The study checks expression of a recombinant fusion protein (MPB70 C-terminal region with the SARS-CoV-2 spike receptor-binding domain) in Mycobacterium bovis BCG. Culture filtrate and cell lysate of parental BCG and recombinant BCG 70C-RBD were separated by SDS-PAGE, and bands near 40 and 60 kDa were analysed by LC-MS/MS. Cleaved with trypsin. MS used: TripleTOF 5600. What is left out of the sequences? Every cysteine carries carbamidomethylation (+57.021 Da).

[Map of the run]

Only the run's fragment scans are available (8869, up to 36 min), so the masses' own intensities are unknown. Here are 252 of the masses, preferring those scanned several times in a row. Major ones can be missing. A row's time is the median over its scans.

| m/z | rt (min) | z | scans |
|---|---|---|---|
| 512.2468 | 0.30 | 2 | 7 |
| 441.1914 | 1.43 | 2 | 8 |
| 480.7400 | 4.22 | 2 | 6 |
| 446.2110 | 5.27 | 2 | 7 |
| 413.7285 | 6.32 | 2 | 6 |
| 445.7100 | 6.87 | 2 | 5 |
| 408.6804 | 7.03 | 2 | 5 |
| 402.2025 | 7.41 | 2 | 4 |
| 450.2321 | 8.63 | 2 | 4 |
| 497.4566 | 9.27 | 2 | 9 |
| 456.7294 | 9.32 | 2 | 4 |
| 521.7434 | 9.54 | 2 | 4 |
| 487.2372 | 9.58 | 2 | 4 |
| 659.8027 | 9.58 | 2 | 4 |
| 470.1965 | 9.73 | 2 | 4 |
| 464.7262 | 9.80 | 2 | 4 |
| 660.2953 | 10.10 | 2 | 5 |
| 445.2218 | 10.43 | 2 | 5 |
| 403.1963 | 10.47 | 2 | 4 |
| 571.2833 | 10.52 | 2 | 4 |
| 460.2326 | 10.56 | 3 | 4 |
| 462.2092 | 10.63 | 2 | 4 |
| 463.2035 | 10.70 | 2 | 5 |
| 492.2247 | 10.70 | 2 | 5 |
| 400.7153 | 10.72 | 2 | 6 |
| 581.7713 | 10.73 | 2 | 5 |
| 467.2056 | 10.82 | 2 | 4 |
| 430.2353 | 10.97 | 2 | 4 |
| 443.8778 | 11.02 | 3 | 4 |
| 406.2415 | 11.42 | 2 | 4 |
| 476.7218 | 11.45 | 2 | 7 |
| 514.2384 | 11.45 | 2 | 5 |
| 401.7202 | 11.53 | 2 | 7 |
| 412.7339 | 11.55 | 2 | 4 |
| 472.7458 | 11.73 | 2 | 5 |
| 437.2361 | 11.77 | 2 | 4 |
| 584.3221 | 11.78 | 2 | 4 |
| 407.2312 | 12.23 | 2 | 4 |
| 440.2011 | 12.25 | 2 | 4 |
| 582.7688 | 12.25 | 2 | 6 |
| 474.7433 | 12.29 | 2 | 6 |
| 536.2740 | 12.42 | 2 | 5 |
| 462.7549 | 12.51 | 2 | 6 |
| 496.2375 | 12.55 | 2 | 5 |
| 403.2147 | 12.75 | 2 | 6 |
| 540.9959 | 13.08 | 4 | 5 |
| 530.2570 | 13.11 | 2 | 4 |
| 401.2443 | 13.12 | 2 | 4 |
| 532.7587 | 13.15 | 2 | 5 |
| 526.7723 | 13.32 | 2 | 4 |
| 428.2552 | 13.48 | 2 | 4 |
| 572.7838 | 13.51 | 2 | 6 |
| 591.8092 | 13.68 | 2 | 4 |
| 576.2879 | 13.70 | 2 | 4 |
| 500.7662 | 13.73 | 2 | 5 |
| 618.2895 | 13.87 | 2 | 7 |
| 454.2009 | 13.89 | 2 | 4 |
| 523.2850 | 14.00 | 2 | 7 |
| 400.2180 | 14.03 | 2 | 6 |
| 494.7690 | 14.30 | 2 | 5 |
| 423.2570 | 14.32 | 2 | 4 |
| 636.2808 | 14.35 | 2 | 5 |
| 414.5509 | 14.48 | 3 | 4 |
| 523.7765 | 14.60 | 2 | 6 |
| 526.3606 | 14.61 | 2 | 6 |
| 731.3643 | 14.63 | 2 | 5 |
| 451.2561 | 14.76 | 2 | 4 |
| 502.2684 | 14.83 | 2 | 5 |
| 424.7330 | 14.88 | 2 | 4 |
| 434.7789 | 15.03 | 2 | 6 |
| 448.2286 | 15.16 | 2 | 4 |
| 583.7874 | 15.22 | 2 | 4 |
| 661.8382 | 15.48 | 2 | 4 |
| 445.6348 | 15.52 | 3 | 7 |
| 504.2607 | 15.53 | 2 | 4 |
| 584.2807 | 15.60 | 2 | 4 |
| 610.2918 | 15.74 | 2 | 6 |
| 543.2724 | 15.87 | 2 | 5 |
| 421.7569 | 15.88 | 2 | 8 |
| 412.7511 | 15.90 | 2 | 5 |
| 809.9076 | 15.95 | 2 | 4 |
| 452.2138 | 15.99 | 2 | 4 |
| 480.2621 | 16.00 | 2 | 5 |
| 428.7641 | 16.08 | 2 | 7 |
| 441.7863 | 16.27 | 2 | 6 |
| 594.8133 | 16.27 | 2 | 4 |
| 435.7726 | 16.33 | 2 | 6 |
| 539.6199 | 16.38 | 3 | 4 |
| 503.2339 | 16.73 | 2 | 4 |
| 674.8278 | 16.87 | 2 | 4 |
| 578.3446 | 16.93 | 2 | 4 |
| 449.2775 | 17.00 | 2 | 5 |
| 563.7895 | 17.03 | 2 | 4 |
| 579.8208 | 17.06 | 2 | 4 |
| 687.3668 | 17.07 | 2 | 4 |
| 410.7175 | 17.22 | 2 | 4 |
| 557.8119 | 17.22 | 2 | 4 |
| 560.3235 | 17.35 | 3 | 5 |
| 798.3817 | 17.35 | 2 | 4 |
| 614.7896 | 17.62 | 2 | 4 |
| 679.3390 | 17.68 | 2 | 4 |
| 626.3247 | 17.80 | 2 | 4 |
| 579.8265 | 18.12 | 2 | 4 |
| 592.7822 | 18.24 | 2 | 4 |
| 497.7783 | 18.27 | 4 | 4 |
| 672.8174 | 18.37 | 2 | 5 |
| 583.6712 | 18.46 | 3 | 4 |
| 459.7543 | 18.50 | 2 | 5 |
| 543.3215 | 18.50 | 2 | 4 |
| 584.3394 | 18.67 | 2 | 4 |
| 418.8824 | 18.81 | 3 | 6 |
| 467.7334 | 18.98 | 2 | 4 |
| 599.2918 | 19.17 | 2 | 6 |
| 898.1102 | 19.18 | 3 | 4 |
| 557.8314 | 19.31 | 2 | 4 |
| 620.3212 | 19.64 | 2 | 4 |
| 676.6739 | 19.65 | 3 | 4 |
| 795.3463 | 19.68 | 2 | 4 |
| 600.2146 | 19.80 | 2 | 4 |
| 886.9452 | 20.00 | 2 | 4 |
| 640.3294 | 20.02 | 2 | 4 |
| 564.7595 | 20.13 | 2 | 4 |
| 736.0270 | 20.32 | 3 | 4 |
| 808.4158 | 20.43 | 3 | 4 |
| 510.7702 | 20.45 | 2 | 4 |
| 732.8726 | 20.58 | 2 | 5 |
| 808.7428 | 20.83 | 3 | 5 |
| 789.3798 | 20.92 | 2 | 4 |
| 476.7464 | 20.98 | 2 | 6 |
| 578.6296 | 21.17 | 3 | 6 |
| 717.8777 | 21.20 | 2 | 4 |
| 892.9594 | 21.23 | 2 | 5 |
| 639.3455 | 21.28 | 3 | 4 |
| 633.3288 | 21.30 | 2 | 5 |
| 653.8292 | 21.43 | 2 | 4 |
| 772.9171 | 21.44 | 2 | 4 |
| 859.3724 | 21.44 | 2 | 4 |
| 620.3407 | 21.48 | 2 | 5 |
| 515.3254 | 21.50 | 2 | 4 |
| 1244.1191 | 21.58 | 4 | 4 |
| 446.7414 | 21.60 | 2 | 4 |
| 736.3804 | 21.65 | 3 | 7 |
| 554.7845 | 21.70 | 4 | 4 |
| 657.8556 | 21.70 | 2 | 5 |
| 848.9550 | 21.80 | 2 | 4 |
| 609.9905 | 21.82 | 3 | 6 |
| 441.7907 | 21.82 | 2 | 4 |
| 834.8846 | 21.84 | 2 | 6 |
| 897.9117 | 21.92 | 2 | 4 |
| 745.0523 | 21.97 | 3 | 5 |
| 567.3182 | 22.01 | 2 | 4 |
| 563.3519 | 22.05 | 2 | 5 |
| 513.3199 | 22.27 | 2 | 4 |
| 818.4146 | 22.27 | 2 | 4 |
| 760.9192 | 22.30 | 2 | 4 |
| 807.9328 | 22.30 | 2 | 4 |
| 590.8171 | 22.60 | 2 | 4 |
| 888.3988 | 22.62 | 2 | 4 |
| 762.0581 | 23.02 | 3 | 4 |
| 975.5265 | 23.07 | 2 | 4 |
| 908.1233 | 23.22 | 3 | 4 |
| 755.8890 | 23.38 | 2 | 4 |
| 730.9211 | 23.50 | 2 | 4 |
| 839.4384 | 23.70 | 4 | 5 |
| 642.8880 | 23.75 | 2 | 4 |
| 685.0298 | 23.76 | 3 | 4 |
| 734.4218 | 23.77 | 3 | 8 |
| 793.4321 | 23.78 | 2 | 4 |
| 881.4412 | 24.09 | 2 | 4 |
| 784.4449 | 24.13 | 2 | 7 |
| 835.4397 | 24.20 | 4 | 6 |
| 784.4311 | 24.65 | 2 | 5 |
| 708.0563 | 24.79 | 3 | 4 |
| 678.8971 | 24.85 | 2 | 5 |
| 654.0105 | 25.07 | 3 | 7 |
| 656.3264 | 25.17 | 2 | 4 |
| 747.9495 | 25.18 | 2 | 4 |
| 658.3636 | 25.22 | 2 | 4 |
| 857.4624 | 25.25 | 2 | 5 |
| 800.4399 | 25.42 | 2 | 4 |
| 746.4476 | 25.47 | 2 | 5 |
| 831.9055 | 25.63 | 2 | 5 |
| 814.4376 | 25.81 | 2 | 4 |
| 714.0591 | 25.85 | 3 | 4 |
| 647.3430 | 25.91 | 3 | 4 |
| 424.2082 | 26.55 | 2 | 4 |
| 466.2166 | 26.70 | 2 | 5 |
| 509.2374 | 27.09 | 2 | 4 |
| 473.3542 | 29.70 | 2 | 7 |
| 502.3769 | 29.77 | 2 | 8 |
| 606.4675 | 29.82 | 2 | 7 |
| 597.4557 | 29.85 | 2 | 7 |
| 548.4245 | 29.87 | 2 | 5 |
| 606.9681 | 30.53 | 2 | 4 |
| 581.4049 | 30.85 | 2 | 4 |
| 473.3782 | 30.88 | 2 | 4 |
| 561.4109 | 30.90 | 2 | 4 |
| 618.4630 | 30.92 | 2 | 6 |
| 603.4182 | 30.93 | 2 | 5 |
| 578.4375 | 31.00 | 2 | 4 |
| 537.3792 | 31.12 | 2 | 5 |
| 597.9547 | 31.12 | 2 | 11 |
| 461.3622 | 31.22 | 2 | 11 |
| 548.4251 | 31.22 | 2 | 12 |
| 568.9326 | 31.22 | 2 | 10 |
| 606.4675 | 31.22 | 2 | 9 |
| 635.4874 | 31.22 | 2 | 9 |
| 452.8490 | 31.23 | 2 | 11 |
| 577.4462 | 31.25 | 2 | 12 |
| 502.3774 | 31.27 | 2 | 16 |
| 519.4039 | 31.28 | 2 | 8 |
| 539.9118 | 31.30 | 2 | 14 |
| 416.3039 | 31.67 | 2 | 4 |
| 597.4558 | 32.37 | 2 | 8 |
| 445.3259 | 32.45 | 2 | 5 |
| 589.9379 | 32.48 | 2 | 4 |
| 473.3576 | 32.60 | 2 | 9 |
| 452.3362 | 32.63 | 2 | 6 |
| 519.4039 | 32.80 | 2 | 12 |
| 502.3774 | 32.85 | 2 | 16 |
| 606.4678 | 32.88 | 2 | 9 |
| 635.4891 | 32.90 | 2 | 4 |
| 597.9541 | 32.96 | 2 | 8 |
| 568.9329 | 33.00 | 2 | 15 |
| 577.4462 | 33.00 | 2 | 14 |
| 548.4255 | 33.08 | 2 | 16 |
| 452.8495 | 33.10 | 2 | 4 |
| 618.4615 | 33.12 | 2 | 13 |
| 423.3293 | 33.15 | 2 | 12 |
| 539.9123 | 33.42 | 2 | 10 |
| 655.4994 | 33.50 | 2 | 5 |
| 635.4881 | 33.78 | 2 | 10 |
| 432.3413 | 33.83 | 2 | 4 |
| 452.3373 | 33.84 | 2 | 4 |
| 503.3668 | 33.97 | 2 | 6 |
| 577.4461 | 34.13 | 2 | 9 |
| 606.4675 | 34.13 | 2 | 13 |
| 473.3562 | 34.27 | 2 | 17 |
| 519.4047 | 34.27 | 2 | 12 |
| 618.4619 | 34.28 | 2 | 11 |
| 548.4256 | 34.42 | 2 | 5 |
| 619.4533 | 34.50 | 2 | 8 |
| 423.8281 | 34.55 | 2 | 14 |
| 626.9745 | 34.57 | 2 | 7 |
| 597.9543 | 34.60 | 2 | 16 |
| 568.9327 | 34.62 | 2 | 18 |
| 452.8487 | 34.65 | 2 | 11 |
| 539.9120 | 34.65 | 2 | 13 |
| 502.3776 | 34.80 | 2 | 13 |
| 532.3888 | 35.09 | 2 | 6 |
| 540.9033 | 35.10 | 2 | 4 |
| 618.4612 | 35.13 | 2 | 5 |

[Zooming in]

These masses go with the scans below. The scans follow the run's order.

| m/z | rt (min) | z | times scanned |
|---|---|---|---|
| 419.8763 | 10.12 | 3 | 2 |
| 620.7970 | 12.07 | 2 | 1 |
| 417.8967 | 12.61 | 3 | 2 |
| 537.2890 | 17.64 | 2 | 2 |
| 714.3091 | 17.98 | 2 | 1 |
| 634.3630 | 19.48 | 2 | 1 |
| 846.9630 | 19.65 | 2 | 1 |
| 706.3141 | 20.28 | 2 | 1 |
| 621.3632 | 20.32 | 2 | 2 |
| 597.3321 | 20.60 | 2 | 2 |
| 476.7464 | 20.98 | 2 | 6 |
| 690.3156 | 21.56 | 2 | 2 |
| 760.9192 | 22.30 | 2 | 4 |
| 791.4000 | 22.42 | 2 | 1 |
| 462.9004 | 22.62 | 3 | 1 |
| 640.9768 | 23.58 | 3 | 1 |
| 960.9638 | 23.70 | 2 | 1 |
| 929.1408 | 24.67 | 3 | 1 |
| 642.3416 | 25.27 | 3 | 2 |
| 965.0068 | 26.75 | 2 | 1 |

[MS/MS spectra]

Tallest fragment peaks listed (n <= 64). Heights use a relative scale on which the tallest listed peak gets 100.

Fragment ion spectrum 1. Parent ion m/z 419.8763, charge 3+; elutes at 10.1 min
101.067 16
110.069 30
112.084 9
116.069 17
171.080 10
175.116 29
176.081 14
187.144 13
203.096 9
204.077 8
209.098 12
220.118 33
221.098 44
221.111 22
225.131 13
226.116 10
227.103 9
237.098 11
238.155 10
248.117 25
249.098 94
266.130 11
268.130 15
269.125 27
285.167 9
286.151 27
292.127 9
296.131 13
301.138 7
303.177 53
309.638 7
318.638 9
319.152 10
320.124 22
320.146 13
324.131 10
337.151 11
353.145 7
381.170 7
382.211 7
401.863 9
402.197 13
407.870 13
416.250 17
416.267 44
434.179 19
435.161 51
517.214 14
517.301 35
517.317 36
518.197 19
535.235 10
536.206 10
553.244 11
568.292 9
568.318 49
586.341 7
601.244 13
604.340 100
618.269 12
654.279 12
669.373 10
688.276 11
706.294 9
Assigned peaks:
y1 +R	175.116
y2 +Q	303.177
y3 +I	416.267
y4 +T	517.317
y5 +S	604.340
b2 +QH	266.130
b5 +ADT	553.244
b6 +T	654.279
y2-18	285.167
y2-17	286.151
y5-18	586.341
b2-18	248.117
b2-17	249.098
b3-18	319.152
b4-18	434.179
b4-17	435.161
b5-18	535.235
b5-17	536.206
b6-18^2	318.638
internal HAD	324.131
imm. H	110.069
Suggested sequence: QHADTTSTIQR (near certain)

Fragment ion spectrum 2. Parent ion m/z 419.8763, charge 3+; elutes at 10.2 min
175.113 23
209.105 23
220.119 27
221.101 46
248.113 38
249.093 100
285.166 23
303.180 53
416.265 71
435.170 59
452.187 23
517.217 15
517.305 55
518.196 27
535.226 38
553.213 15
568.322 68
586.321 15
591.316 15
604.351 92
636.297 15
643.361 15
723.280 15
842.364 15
The same precursor as scan 1 and at about the same time. Shared peaks include that scan's y2, y3, y4 and y5.
Assigned peaks:
y2 +QR	303.180
y3 +I	416.265
y4 +T	517.305
y5 +S	604.351
b4	452.187
b8	842.364
y2-18	285.166
y5-18	586.321
b2-18	248.113
b4-17	435.170
b5-18	535.226
internal HA	209.105
Suggested sequence: QHADTTSTIQR (near certain)

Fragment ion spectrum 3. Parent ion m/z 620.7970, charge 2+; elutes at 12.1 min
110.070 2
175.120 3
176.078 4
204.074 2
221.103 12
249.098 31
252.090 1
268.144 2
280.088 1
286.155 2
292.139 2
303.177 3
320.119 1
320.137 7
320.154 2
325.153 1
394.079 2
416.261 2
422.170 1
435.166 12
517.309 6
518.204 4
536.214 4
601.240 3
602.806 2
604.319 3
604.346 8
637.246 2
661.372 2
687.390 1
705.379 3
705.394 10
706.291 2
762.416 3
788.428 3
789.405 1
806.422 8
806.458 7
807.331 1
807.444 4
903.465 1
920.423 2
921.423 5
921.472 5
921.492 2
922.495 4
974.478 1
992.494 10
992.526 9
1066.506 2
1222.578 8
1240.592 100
Against scan 1, the neutral mass is about 17.03 Da lighter. Recurring here: that scan's y1, y2, y3, y4 and y5. Shifted by that mass: that scan's b2 to 249.098, b5 to 536.214, b6 to 637.246.
Assigned peaks:
y1 +R	175.120
y2 +Q	303.177
y3 +I	416.261
y4 +T	517.309
y5 +S	604.346
y6 +T	705.394
y7 +T	806.422
y8 +D	921.472
y9 +A	992.494
b2 +[Gln->pyro-Glu]-QH	249.098
b3 +A	320.137
b4 +D	435.166
b5 +T	536.214
b6 +T	637.246
y2-17	286.155
y6-18	687.390
y7-18	788.428
y7-17	789.405
y8-18	903.465
y9-18	974.478
b5-18	518.204
b7-18	706.291
b8-18	807.331
b9-18	920.423
a2	221.103
a3	292.139
p	1240.592
imm. H	110.070
Suggested sequence: [Gln->pyro-Glu]-QHADTTSTIQR (near certain)

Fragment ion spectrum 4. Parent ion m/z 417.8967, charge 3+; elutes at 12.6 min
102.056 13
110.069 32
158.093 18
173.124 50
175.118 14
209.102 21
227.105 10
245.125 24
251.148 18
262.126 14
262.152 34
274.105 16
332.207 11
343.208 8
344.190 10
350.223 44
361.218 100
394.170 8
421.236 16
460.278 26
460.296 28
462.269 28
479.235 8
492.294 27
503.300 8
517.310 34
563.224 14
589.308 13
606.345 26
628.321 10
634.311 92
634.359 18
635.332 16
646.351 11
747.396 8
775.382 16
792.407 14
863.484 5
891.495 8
Assigned peaks:
y1 +R	175.118
y2 +S	262.152
y3 +V	361.218
y4 +V	460.296
y5 +G	517.310
y6 +E	646.351
b3 +VLH	350.223
b5 +AA	492.294
b6 +N	606.345
b8 +EG	792.407
y1-17	158.093
y2-17	245.125
y3-18	343.208
y3-17	344.190
b3-18	332.207
b6-17	589.308
b8-17	775.382
internal HA	209.102
imm. E	102.056
imm. H	110.069
Suggested sequence: VLHAANEGVVSR (near certain)

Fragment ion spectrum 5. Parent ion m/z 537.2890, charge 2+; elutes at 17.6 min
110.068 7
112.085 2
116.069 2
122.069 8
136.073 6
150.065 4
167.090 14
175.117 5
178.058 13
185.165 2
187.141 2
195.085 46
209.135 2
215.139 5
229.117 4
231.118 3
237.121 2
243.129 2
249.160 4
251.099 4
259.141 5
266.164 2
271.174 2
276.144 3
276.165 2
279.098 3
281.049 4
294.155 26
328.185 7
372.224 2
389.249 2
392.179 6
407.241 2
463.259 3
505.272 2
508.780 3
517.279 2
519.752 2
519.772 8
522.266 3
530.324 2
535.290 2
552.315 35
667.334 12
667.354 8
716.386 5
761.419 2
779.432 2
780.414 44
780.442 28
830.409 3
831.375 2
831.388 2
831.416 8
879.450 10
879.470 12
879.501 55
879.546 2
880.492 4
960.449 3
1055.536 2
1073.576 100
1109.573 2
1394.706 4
Assigned peaks:
y1 +R	175.117
y2 +T	276.165
y3 +L	389.249
y4 +Y	552.315
y5 +D	667.334
y6 +L	780.414
y7 +V	879.501
y8^2 +H	508.780
b2 +GH	195.085
b3 +V	294.155
b4 +L	407.241
b5 +D	522.266
y2-17	259.141
y3-17	372.224
y4-17	535.290
b3-18	276.144
a2	167.090
a3	266.164
p	1073.576
internal LT	215.139
internal LD	229.117
internal DY-28	251.099
internal DY	279.098
internal VLD	328.185
internal LDY	392.179
imm. R-17	112.085
imm. Y	136.073
Suggested sequence: GHVLDYLTR (near certain)

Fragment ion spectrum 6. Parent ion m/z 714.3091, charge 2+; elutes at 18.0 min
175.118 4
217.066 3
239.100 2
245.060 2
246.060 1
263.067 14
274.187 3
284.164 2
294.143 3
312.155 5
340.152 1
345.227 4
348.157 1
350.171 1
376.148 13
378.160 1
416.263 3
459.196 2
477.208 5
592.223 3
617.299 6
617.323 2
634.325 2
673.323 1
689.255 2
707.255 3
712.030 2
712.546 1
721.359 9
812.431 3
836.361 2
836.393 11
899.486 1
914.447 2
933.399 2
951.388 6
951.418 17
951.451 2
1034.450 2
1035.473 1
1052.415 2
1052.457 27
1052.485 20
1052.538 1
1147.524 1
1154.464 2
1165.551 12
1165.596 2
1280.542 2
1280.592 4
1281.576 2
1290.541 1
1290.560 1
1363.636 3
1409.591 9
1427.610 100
Assigned peaks:
y1 +R	175.118
y2 +V	274.187
y3 +A	345.227
y4 +A	416.263
y5 +W[Dioxidation]	634.325
y6 +S	721.359
y7 +D	836.393
y8 +D	951.418
y9 +T	1052.457
y10 +L	1165.551
y11 +D	1280.592
b2 +M[Oxidation]D	263.067
b3 +L	376.148
b4 +T	477.208
b5 +D	592.223
b6 +D	707.255
y5-17	617.299
y8-18	933.399
y9-18	1034.450
y10-18	1147.524
b2-18	245.060
b3-64	312.155
b4-18	459.196
b6-18	689.255
a3	348.157
p	1427.610
Suggested sequence: M[Oxidation]DLTDDSW[Dioxidation]AAVR (very likely)

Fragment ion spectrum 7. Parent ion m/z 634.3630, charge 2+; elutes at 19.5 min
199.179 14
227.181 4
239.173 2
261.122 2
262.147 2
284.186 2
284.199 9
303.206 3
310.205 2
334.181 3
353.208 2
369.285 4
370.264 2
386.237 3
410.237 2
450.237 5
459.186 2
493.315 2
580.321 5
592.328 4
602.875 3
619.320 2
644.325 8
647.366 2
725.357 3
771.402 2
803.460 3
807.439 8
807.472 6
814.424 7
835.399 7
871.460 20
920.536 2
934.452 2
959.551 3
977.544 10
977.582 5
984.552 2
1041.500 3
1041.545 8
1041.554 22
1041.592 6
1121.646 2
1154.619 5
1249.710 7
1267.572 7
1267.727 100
Assigned peaks:
y8	984.552
y9 +G	1041.554
y10 +L	1154.619
b3 +LLG	284.199
a2	199.179
p	1267.727
Suggested sequence: LLGESPRRSPR (long shot)

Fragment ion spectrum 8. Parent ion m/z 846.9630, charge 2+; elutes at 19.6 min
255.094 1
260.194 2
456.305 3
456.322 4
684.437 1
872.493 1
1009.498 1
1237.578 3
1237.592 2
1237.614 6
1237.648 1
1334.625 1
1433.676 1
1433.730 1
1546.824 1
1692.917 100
Assigned peaks:
y2 +LK	260.194
y4 +PV	456.322
y6 +ID	684.437
b9	1009.498
b11 +ID	1237.614
b13 +PV	1433.730
b14 +L	1546.824
b2-18	255.094
Suggested sequence: [Acetyl]-TEPTVARPDIDPVLK (very likely)

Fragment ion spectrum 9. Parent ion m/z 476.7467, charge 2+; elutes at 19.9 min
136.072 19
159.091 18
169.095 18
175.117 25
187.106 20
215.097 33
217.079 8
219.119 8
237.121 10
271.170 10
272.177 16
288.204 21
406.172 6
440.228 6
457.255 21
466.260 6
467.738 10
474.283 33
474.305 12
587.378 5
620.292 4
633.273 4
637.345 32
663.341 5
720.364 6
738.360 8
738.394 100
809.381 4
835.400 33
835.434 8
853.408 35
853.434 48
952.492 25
Assigned peaks:
y1 +R	175.117
y2 +L	288.204
y3 +W	474.283
y4 +Y	637.345
y5 +T	738.394
y6 +D	853.408
y3-17	457.255
y6-18	835.400
a2	187.106
p-18^2	467.738
p	952.492
imm. W	159.091
Suggested sequence: VDTYWLR (near certain)

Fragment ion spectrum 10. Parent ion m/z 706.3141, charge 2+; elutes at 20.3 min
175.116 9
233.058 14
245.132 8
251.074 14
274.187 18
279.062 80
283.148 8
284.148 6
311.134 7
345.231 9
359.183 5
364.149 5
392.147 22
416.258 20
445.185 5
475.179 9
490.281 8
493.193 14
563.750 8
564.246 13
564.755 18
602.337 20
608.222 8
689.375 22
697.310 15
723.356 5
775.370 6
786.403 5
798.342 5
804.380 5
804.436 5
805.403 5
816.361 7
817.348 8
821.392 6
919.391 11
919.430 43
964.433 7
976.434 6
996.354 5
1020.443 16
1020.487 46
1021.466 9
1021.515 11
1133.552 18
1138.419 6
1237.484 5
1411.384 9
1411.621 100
Relative to scan 6, the neutral mass is about 15.99 Da lighter. Recurring here: that scan's y1, y2, y3 and y4.
Assigned peaks:
y1 +R	175.116
y2 +V	274.187
y3 +A	345.231
y4 +A	416.258
y5 +W	602.337
y6 +S	689.375
y7 +D	804.380
y8 +D	919.430
y9 +T	1020.487
y10 +L	1133.552
b2 +M[Dioxidation]D	279.062
b3 +L	392.147
b4 +T	493.193
b5 +D	608.222
b8 +DSW	996.354
b10 +AA	1138.419
b11 +V	1237.484
y7-18	786.403
b4-18	475.179
a2	251.074
a3	364.149
p-18^2	697.310
Suggested sequence: M[Dioxidation]DLTDDSWAAVR (very likely)

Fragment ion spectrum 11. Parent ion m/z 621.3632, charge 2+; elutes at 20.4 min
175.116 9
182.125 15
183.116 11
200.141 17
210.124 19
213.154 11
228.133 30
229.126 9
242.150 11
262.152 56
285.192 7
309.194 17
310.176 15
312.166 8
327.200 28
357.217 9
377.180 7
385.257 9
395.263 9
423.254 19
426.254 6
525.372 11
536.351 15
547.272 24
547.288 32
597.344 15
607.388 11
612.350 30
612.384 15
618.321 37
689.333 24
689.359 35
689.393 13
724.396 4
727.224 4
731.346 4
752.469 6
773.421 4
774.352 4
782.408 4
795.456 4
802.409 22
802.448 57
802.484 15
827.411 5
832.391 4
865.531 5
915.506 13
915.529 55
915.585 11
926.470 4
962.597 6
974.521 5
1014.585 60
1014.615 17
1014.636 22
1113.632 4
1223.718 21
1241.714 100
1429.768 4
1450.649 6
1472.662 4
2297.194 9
Assigned peaks:
y1 +R	175.116
y2 +S	262.152
y3 +D	377.180
y5 +GL	547.288
y6 +A	618.321
y7 +A	689.359
y8 +L	802.448
y9 +I	915.529
y10 +V	1014.585
b2 +QV	228.133
b3 +V	327.200
b8	752.469
b2-18	210.124
b3-18	309.194
b3-17	310.176
b4-17	423.254
b5-17	536.351
b6-17	607.388
a2	200.141
p-18^2	612.350
internal AGL	242.150
Suggested sequence: QVVILAAGLDSR (near certain)

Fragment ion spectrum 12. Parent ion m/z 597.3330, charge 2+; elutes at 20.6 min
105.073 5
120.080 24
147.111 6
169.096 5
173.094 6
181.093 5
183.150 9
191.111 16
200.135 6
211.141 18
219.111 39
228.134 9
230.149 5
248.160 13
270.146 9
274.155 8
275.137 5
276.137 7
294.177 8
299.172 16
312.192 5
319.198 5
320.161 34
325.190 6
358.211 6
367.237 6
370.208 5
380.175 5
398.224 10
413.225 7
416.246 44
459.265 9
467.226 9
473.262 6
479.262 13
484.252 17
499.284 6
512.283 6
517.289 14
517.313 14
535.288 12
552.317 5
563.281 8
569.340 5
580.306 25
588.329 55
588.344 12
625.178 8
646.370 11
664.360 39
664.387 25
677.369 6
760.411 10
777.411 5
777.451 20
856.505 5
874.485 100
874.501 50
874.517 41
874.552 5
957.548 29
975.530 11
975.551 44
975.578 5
Assigned peaks:
y1 +K	147.111
y2 +T	248.160
y3 +A	319.198
y4 +P	416.246
y5 +T	517.289
y6 +F	664.360
y7 +L	777.451
y8 +P	874.501
y9 +T	975.551
b2 +FA	219.111
b3 +T	320.161
b6 +PLF	677.369
y2-18	230.149
y5-18	499.284
y8-18	856.505
y9-18	957.548
b5-18	512.283
b7-18	760.411
p-18^2	588.329
internal PA	169.096
internal ATP	270.146
internal TPL	312.192
internal PLF	358.211
imm. F	120.080
Suggested sequence: FATPLFTPATK (near certain)

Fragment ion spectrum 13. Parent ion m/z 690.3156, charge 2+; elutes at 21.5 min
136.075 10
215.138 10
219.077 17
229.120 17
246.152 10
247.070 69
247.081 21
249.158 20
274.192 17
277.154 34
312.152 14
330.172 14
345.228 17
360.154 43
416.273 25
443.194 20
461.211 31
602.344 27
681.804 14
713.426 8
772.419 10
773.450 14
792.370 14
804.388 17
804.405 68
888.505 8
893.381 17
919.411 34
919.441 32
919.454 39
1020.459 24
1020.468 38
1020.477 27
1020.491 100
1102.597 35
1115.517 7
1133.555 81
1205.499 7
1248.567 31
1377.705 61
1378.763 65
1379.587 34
Against scan 10, the neutral mass is about 32.00 Da lighter. Shared peaks include that scan's y2, y3, y5, y8, y9 and y10. Moved by the same mass: scan 10's b2 to 247.070, b3 to 360.154, b11 to 1205.499.
Assigned peaks:
y2 +VR	274.192
y3 +A	345.228
y5 +WA	602.344
y7 +DS	804.405
y8 +D	919.441
y9 +T	1020.477
y10 +L	1133.555
y11 +D	1248.567
b2 +MD	247.070
b3 +L	360.154
b4 +T	461.211
b11	1205.499
b4-18	443.194
a2	219.077
p-17^2	681.804
internal LT	215.138
internal DL	229.120
Suggested sequence: MDLTDDSWAAVR (near certain)

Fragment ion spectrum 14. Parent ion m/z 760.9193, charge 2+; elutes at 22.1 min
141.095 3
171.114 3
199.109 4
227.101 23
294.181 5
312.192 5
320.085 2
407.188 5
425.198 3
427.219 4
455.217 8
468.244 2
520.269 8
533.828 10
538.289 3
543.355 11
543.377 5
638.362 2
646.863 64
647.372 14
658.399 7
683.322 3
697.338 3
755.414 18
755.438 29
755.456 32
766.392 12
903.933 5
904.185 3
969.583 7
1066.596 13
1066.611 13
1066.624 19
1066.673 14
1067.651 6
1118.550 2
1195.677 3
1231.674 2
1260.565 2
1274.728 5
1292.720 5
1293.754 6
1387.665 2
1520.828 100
Assigned peaks:
y5	543.355
y6 +D	658.399
y7 +P	755.438
y9 +TI	969.583
y10 +P	1066.624
y11 +E	1195.677
y12 +P	1292.720
y12^2	646.863
b4	455.217
b7 +PTI	766.392
y12-18	1274.728
y12-17^2	638.362
a4	427.219
p	1520.828
internal PTI-18	294.181
internal PTI	312.192
internal PDGVV	468.244
internal PEPTI	538.289
Suggested sequence: DIPEPTIPDGVVIR (near certain)

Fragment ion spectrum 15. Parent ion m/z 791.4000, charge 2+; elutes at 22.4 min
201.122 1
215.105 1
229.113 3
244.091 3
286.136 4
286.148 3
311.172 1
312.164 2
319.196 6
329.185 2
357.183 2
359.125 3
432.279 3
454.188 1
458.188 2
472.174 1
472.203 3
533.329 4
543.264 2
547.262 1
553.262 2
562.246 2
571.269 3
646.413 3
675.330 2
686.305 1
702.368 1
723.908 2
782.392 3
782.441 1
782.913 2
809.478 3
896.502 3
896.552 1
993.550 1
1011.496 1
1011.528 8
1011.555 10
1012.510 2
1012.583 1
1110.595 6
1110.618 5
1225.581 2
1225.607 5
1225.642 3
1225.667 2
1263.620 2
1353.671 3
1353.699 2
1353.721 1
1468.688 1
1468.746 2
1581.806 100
Assigned peaks:
y3 +TAK	319.196
y4 +I	432.279
y5 +T	533.329
y6 +L	646.413
y7 +Y	809.478
y8 +S	896.502
y9 +D	1011.528
y10 +V	1110.595
y11 +D	1225.642
y13 +GA	1353.699
y14 +D	1468.688
b3 +LDG	286.136
b4 +A	357.183
b5 +D	472.203
b6 +V	571.269
b7 +D	686.305
b12	1263.620
b5-18	454.188
b6-18	553.262
a2	201.122
p-18^2	782.392
p	1581.806
internal DGA	244.091
Suggested sequence: LDGADVDSYLTITAK (near certain)

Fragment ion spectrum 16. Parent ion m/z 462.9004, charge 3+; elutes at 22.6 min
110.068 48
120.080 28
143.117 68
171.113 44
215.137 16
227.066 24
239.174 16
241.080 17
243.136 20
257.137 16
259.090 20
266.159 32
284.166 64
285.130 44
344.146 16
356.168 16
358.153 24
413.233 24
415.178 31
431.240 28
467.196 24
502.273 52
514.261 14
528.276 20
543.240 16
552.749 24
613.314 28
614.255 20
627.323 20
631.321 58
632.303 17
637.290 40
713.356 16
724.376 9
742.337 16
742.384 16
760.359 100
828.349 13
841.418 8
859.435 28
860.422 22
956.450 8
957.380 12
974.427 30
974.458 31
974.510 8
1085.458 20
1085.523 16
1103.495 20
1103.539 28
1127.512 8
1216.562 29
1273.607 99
Assigned peaks:
y2 +HK	284.166
y3 +F	431.240
y4 +A	502.273
y5 +E	631.321
y6 +E	760.359
y7 +V	859.435
y8 +D	974.458
y9 +E	1103.495
y10 +L	1216.562
y11 +G	1273.607
b2 +IG	171.113
b4 +LE	413.233
b5 +D	528.276
b6 +V	627.323
b9 +EEA	956.450
b10 +F	1103.539
y2-18	266.159
y5-18	613.314
y7-18	841.418
y9-18^2	543.240
b10-18	1085.523
a2	143.117
internal LE-28	215.137
internal EE-18	241.080
internal LE	243.136
internal EE	259.090
internal EDV	344.146
internal AFH	356.168
internal GLED	415.178
imm. F	120.080
Suggested sequence: IGLEDVEEAFHK (near certain)

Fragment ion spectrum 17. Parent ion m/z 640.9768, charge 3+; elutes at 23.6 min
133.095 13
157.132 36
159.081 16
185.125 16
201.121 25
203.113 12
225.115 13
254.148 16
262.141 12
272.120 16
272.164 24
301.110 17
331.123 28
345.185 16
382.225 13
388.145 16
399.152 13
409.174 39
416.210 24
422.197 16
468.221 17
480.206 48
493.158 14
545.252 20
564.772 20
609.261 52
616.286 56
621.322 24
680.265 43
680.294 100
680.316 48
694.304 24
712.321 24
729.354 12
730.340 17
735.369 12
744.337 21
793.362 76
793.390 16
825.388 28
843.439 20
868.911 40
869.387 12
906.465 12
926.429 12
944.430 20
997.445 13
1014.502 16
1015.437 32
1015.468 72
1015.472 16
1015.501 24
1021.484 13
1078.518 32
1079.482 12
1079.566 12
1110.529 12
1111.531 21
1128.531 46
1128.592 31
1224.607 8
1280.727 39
Assigned peaks:
y2 +DK	262.141
y3 +M[Oxidation]	409.174
y4 +A	480.206
y5 +E	609.261
y6 +A	680.294
y7 +I	793.362
y8 +L	906.465
y9 +D	1021.484
y10 +G	1078.518
y16^2	825.388
y17^2 +S	868.911
b2 +AI	185.125
b3 +S	272.164
b8	730.340
b11 +IGD	1015.468
b12 +L	1128.531
y16-64^2	793.390
b3-18	254.148
b8-18	712.321
b11-18	997.445
b12-18	1110.529
b12-17	1111.531
b13-17	1224.607
a2	157.132
internal DQS	331.123
internal GDQS	388.145
Suggested sequence: AISAGDQSIGDLIAEAM[Oxidation]DK (near certain)

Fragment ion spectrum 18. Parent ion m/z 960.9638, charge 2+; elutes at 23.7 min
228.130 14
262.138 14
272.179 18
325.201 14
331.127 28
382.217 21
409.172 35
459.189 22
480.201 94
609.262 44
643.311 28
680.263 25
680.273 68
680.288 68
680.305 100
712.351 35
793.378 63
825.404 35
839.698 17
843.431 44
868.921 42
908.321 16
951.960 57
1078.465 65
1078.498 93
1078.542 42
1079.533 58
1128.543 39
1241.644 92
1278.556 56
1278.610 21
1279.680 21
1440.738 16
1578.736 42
Same neutral mass as scan 17, in a different charge state and at about the same time. The peaks in common include that scan's y2, y3, y5, y6, y7, y10, y16^2 and y17^2.
Assigned peaks:
y2 +DK	262.138
y3 +M[Oxidation]	409.172
y5 +EA	609.262
y6 +A	680.288
y7 +I	793.378
y10 +GDL	1078.498
y12 +SI	1278.610
y15 +GDQ	1578.736
y16^2 +A	825.404
y17^2 +S	868.921
b7	643.311
b9 +SI	843.431
b12 +GDL	1128.543
b13 +I	1241.644
p-18^2	951.960
internal DQS	331.127
Suggested sequence: AISAGDQSIGDLIAEAM[Oxidation]DK (near certain)

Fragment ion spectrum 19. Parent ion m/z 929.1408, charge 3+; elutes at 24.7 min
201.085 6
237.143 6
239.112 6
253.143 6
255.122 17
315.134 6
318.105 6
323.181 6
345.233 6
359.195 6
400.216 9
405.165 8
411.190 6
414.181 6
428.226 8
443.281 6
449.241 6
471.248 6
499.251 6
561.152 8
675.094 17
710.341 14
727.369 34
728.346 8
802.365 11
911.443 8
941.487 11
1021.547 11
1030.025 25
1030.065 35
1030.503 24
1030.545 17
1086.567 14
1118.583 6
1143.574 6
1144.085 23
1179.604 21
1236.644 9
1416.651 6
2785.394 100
Assigned peaks:
y19^2	1030.025
y20^2 +L	1086.567
y21^2 +D	1144.085
y22^2 +A	1179.604
b2 +AE	201.085
b3 +N	315.134
b5 +LA	499.251
b7 +DL	727.369
b4-17	411.190
b7-17	710.341
p	2785.394
Suggested sequence: AENLADLPPAYIAVAGYDPLRDDGIR (toss-up)

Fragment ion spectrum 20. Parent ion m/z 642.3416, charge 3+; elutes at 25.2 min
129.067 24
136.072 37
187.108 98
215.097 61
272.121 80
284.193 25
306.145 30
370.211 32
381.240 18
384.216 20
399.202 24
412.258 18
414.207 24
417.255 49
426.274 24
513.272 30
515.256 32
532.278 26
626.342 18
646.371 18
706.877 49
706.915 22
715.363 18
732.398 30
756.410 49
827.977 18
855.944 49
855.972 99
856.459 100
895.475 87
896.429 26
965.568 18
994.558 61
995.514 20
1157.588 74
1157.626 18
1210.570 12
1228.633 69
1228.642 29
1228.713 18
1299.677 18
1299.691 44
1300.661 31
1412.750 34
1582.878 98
Assigned peaks:
y3 +NKR	417.255
y4 +D	532.278
y6 +SL	732.398
y7 +Y	895.475
y9 +YV	1157.588
y10 +A	1228.633
y11 +A	1299.677
y12 +L	1412.750
y12^2	706.877
y13^2 +V	756.410
y14 +A	1582.878
y16^2 +GA	855.972
b3 +DVG	272.121
b6 +AAV	513.272
b7 +L	626.342
y4-17	515.256
y6-17	715.363
a2	187.108
internal GA	129.067
internal AAY	306.145
Suggested sequence: DVGAAVLAAYVYSLDNKR (near certain)

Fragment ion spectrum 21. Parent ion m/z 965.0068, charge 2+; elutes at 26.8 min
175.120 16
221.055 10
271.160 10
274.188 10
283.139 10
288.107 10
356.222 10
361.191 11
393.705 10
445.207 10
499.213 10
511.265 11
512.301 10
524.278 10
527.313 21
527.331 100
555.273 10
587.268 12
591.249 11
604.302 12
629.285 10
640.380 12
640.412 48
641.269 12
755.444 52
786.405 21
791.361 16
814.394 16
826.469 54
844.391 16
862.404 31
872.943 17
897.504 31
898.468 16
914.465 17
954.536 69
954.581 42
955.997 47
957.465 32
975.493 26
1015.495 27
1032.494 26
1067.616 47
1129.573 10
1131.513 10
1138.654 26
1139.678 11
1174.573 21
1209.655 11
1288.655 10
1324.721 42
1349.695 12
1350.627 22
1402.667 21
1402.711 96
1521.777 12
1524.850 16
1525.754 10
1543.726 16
Assigned peaks:
y1 +R	175.120
y2 +V	274.188
y5 +PGV	527.331
y6 +L	640.412
y7 +D	755.444
y8 +A	826.469
y9 +A	897.504
y10 +G	954.536
y11 +L	1067.616
y12 +A	1138.654
y14 +DA	1324.721
y16 +SI	1524.850
b8	791.361
b9 +A	862.404
b10 +L	975.493
b11 +G	1032.494
b13 +AA	1174.573
b15 +DL	1402.667
y3-17	356.222
b9-18	844.391
b10-18	957.465
p-18^2	955.997
Suggested sequence: DFAASIDAALGAADLPGVVR (near certain)

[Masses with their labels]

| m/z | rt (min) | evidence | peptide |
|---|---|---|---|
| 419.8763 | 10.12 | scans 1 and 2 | QHADTTSTIQR |
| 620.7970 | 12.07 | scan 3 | [Gln->pyro-Glu]-QHADTTSTIQR |
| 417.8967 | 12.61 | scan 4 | VLHAANEGVVSR |
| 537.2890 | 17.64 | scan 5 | GHVLDYLTR |
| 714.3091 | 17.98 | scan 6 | M[Oxidation]DLTDDSW[Dioxidation]AAVR |
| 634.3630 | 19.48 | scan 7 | LLGESPRRSPR (only a guess) |
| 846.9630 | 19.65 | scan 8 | [Acetyl]-TEPTVARPDIDPVLK |
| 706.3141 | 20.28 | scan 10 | M[Dioxidation]DLTDDSWAAVR |
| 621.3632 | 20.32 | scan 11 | QVVILAAGLDSR |
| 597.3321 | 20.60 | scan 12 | FATPLFTPATK |
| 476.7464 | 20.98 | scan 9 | VDTYWLR |
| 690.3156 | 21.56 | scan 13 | MDLTDDSWAAVR |
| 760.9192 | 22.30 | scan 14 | DIPEPTIPDGVVIR |
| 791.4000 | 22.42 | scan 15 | LDGADVDSYLTITAK |
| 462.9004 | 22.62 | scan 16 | IGLEDVEEAFHK |
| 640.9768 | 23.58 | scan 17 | AISAGDQSIGDLIAEAM[Oxidation]DK |
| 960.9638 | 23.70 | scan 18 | AISAGDQSIGDLIAEAM[Oxidation]DK |
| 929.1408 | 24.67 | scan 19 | AENLADLPPAYIAVAGYDPLRDDGIR (uncertain) |
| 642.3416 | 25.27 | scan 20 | DVGAAVLAAYVYSLDNKR |
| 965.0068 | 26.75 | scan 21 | DFAASIDAALGAADLPGVVR |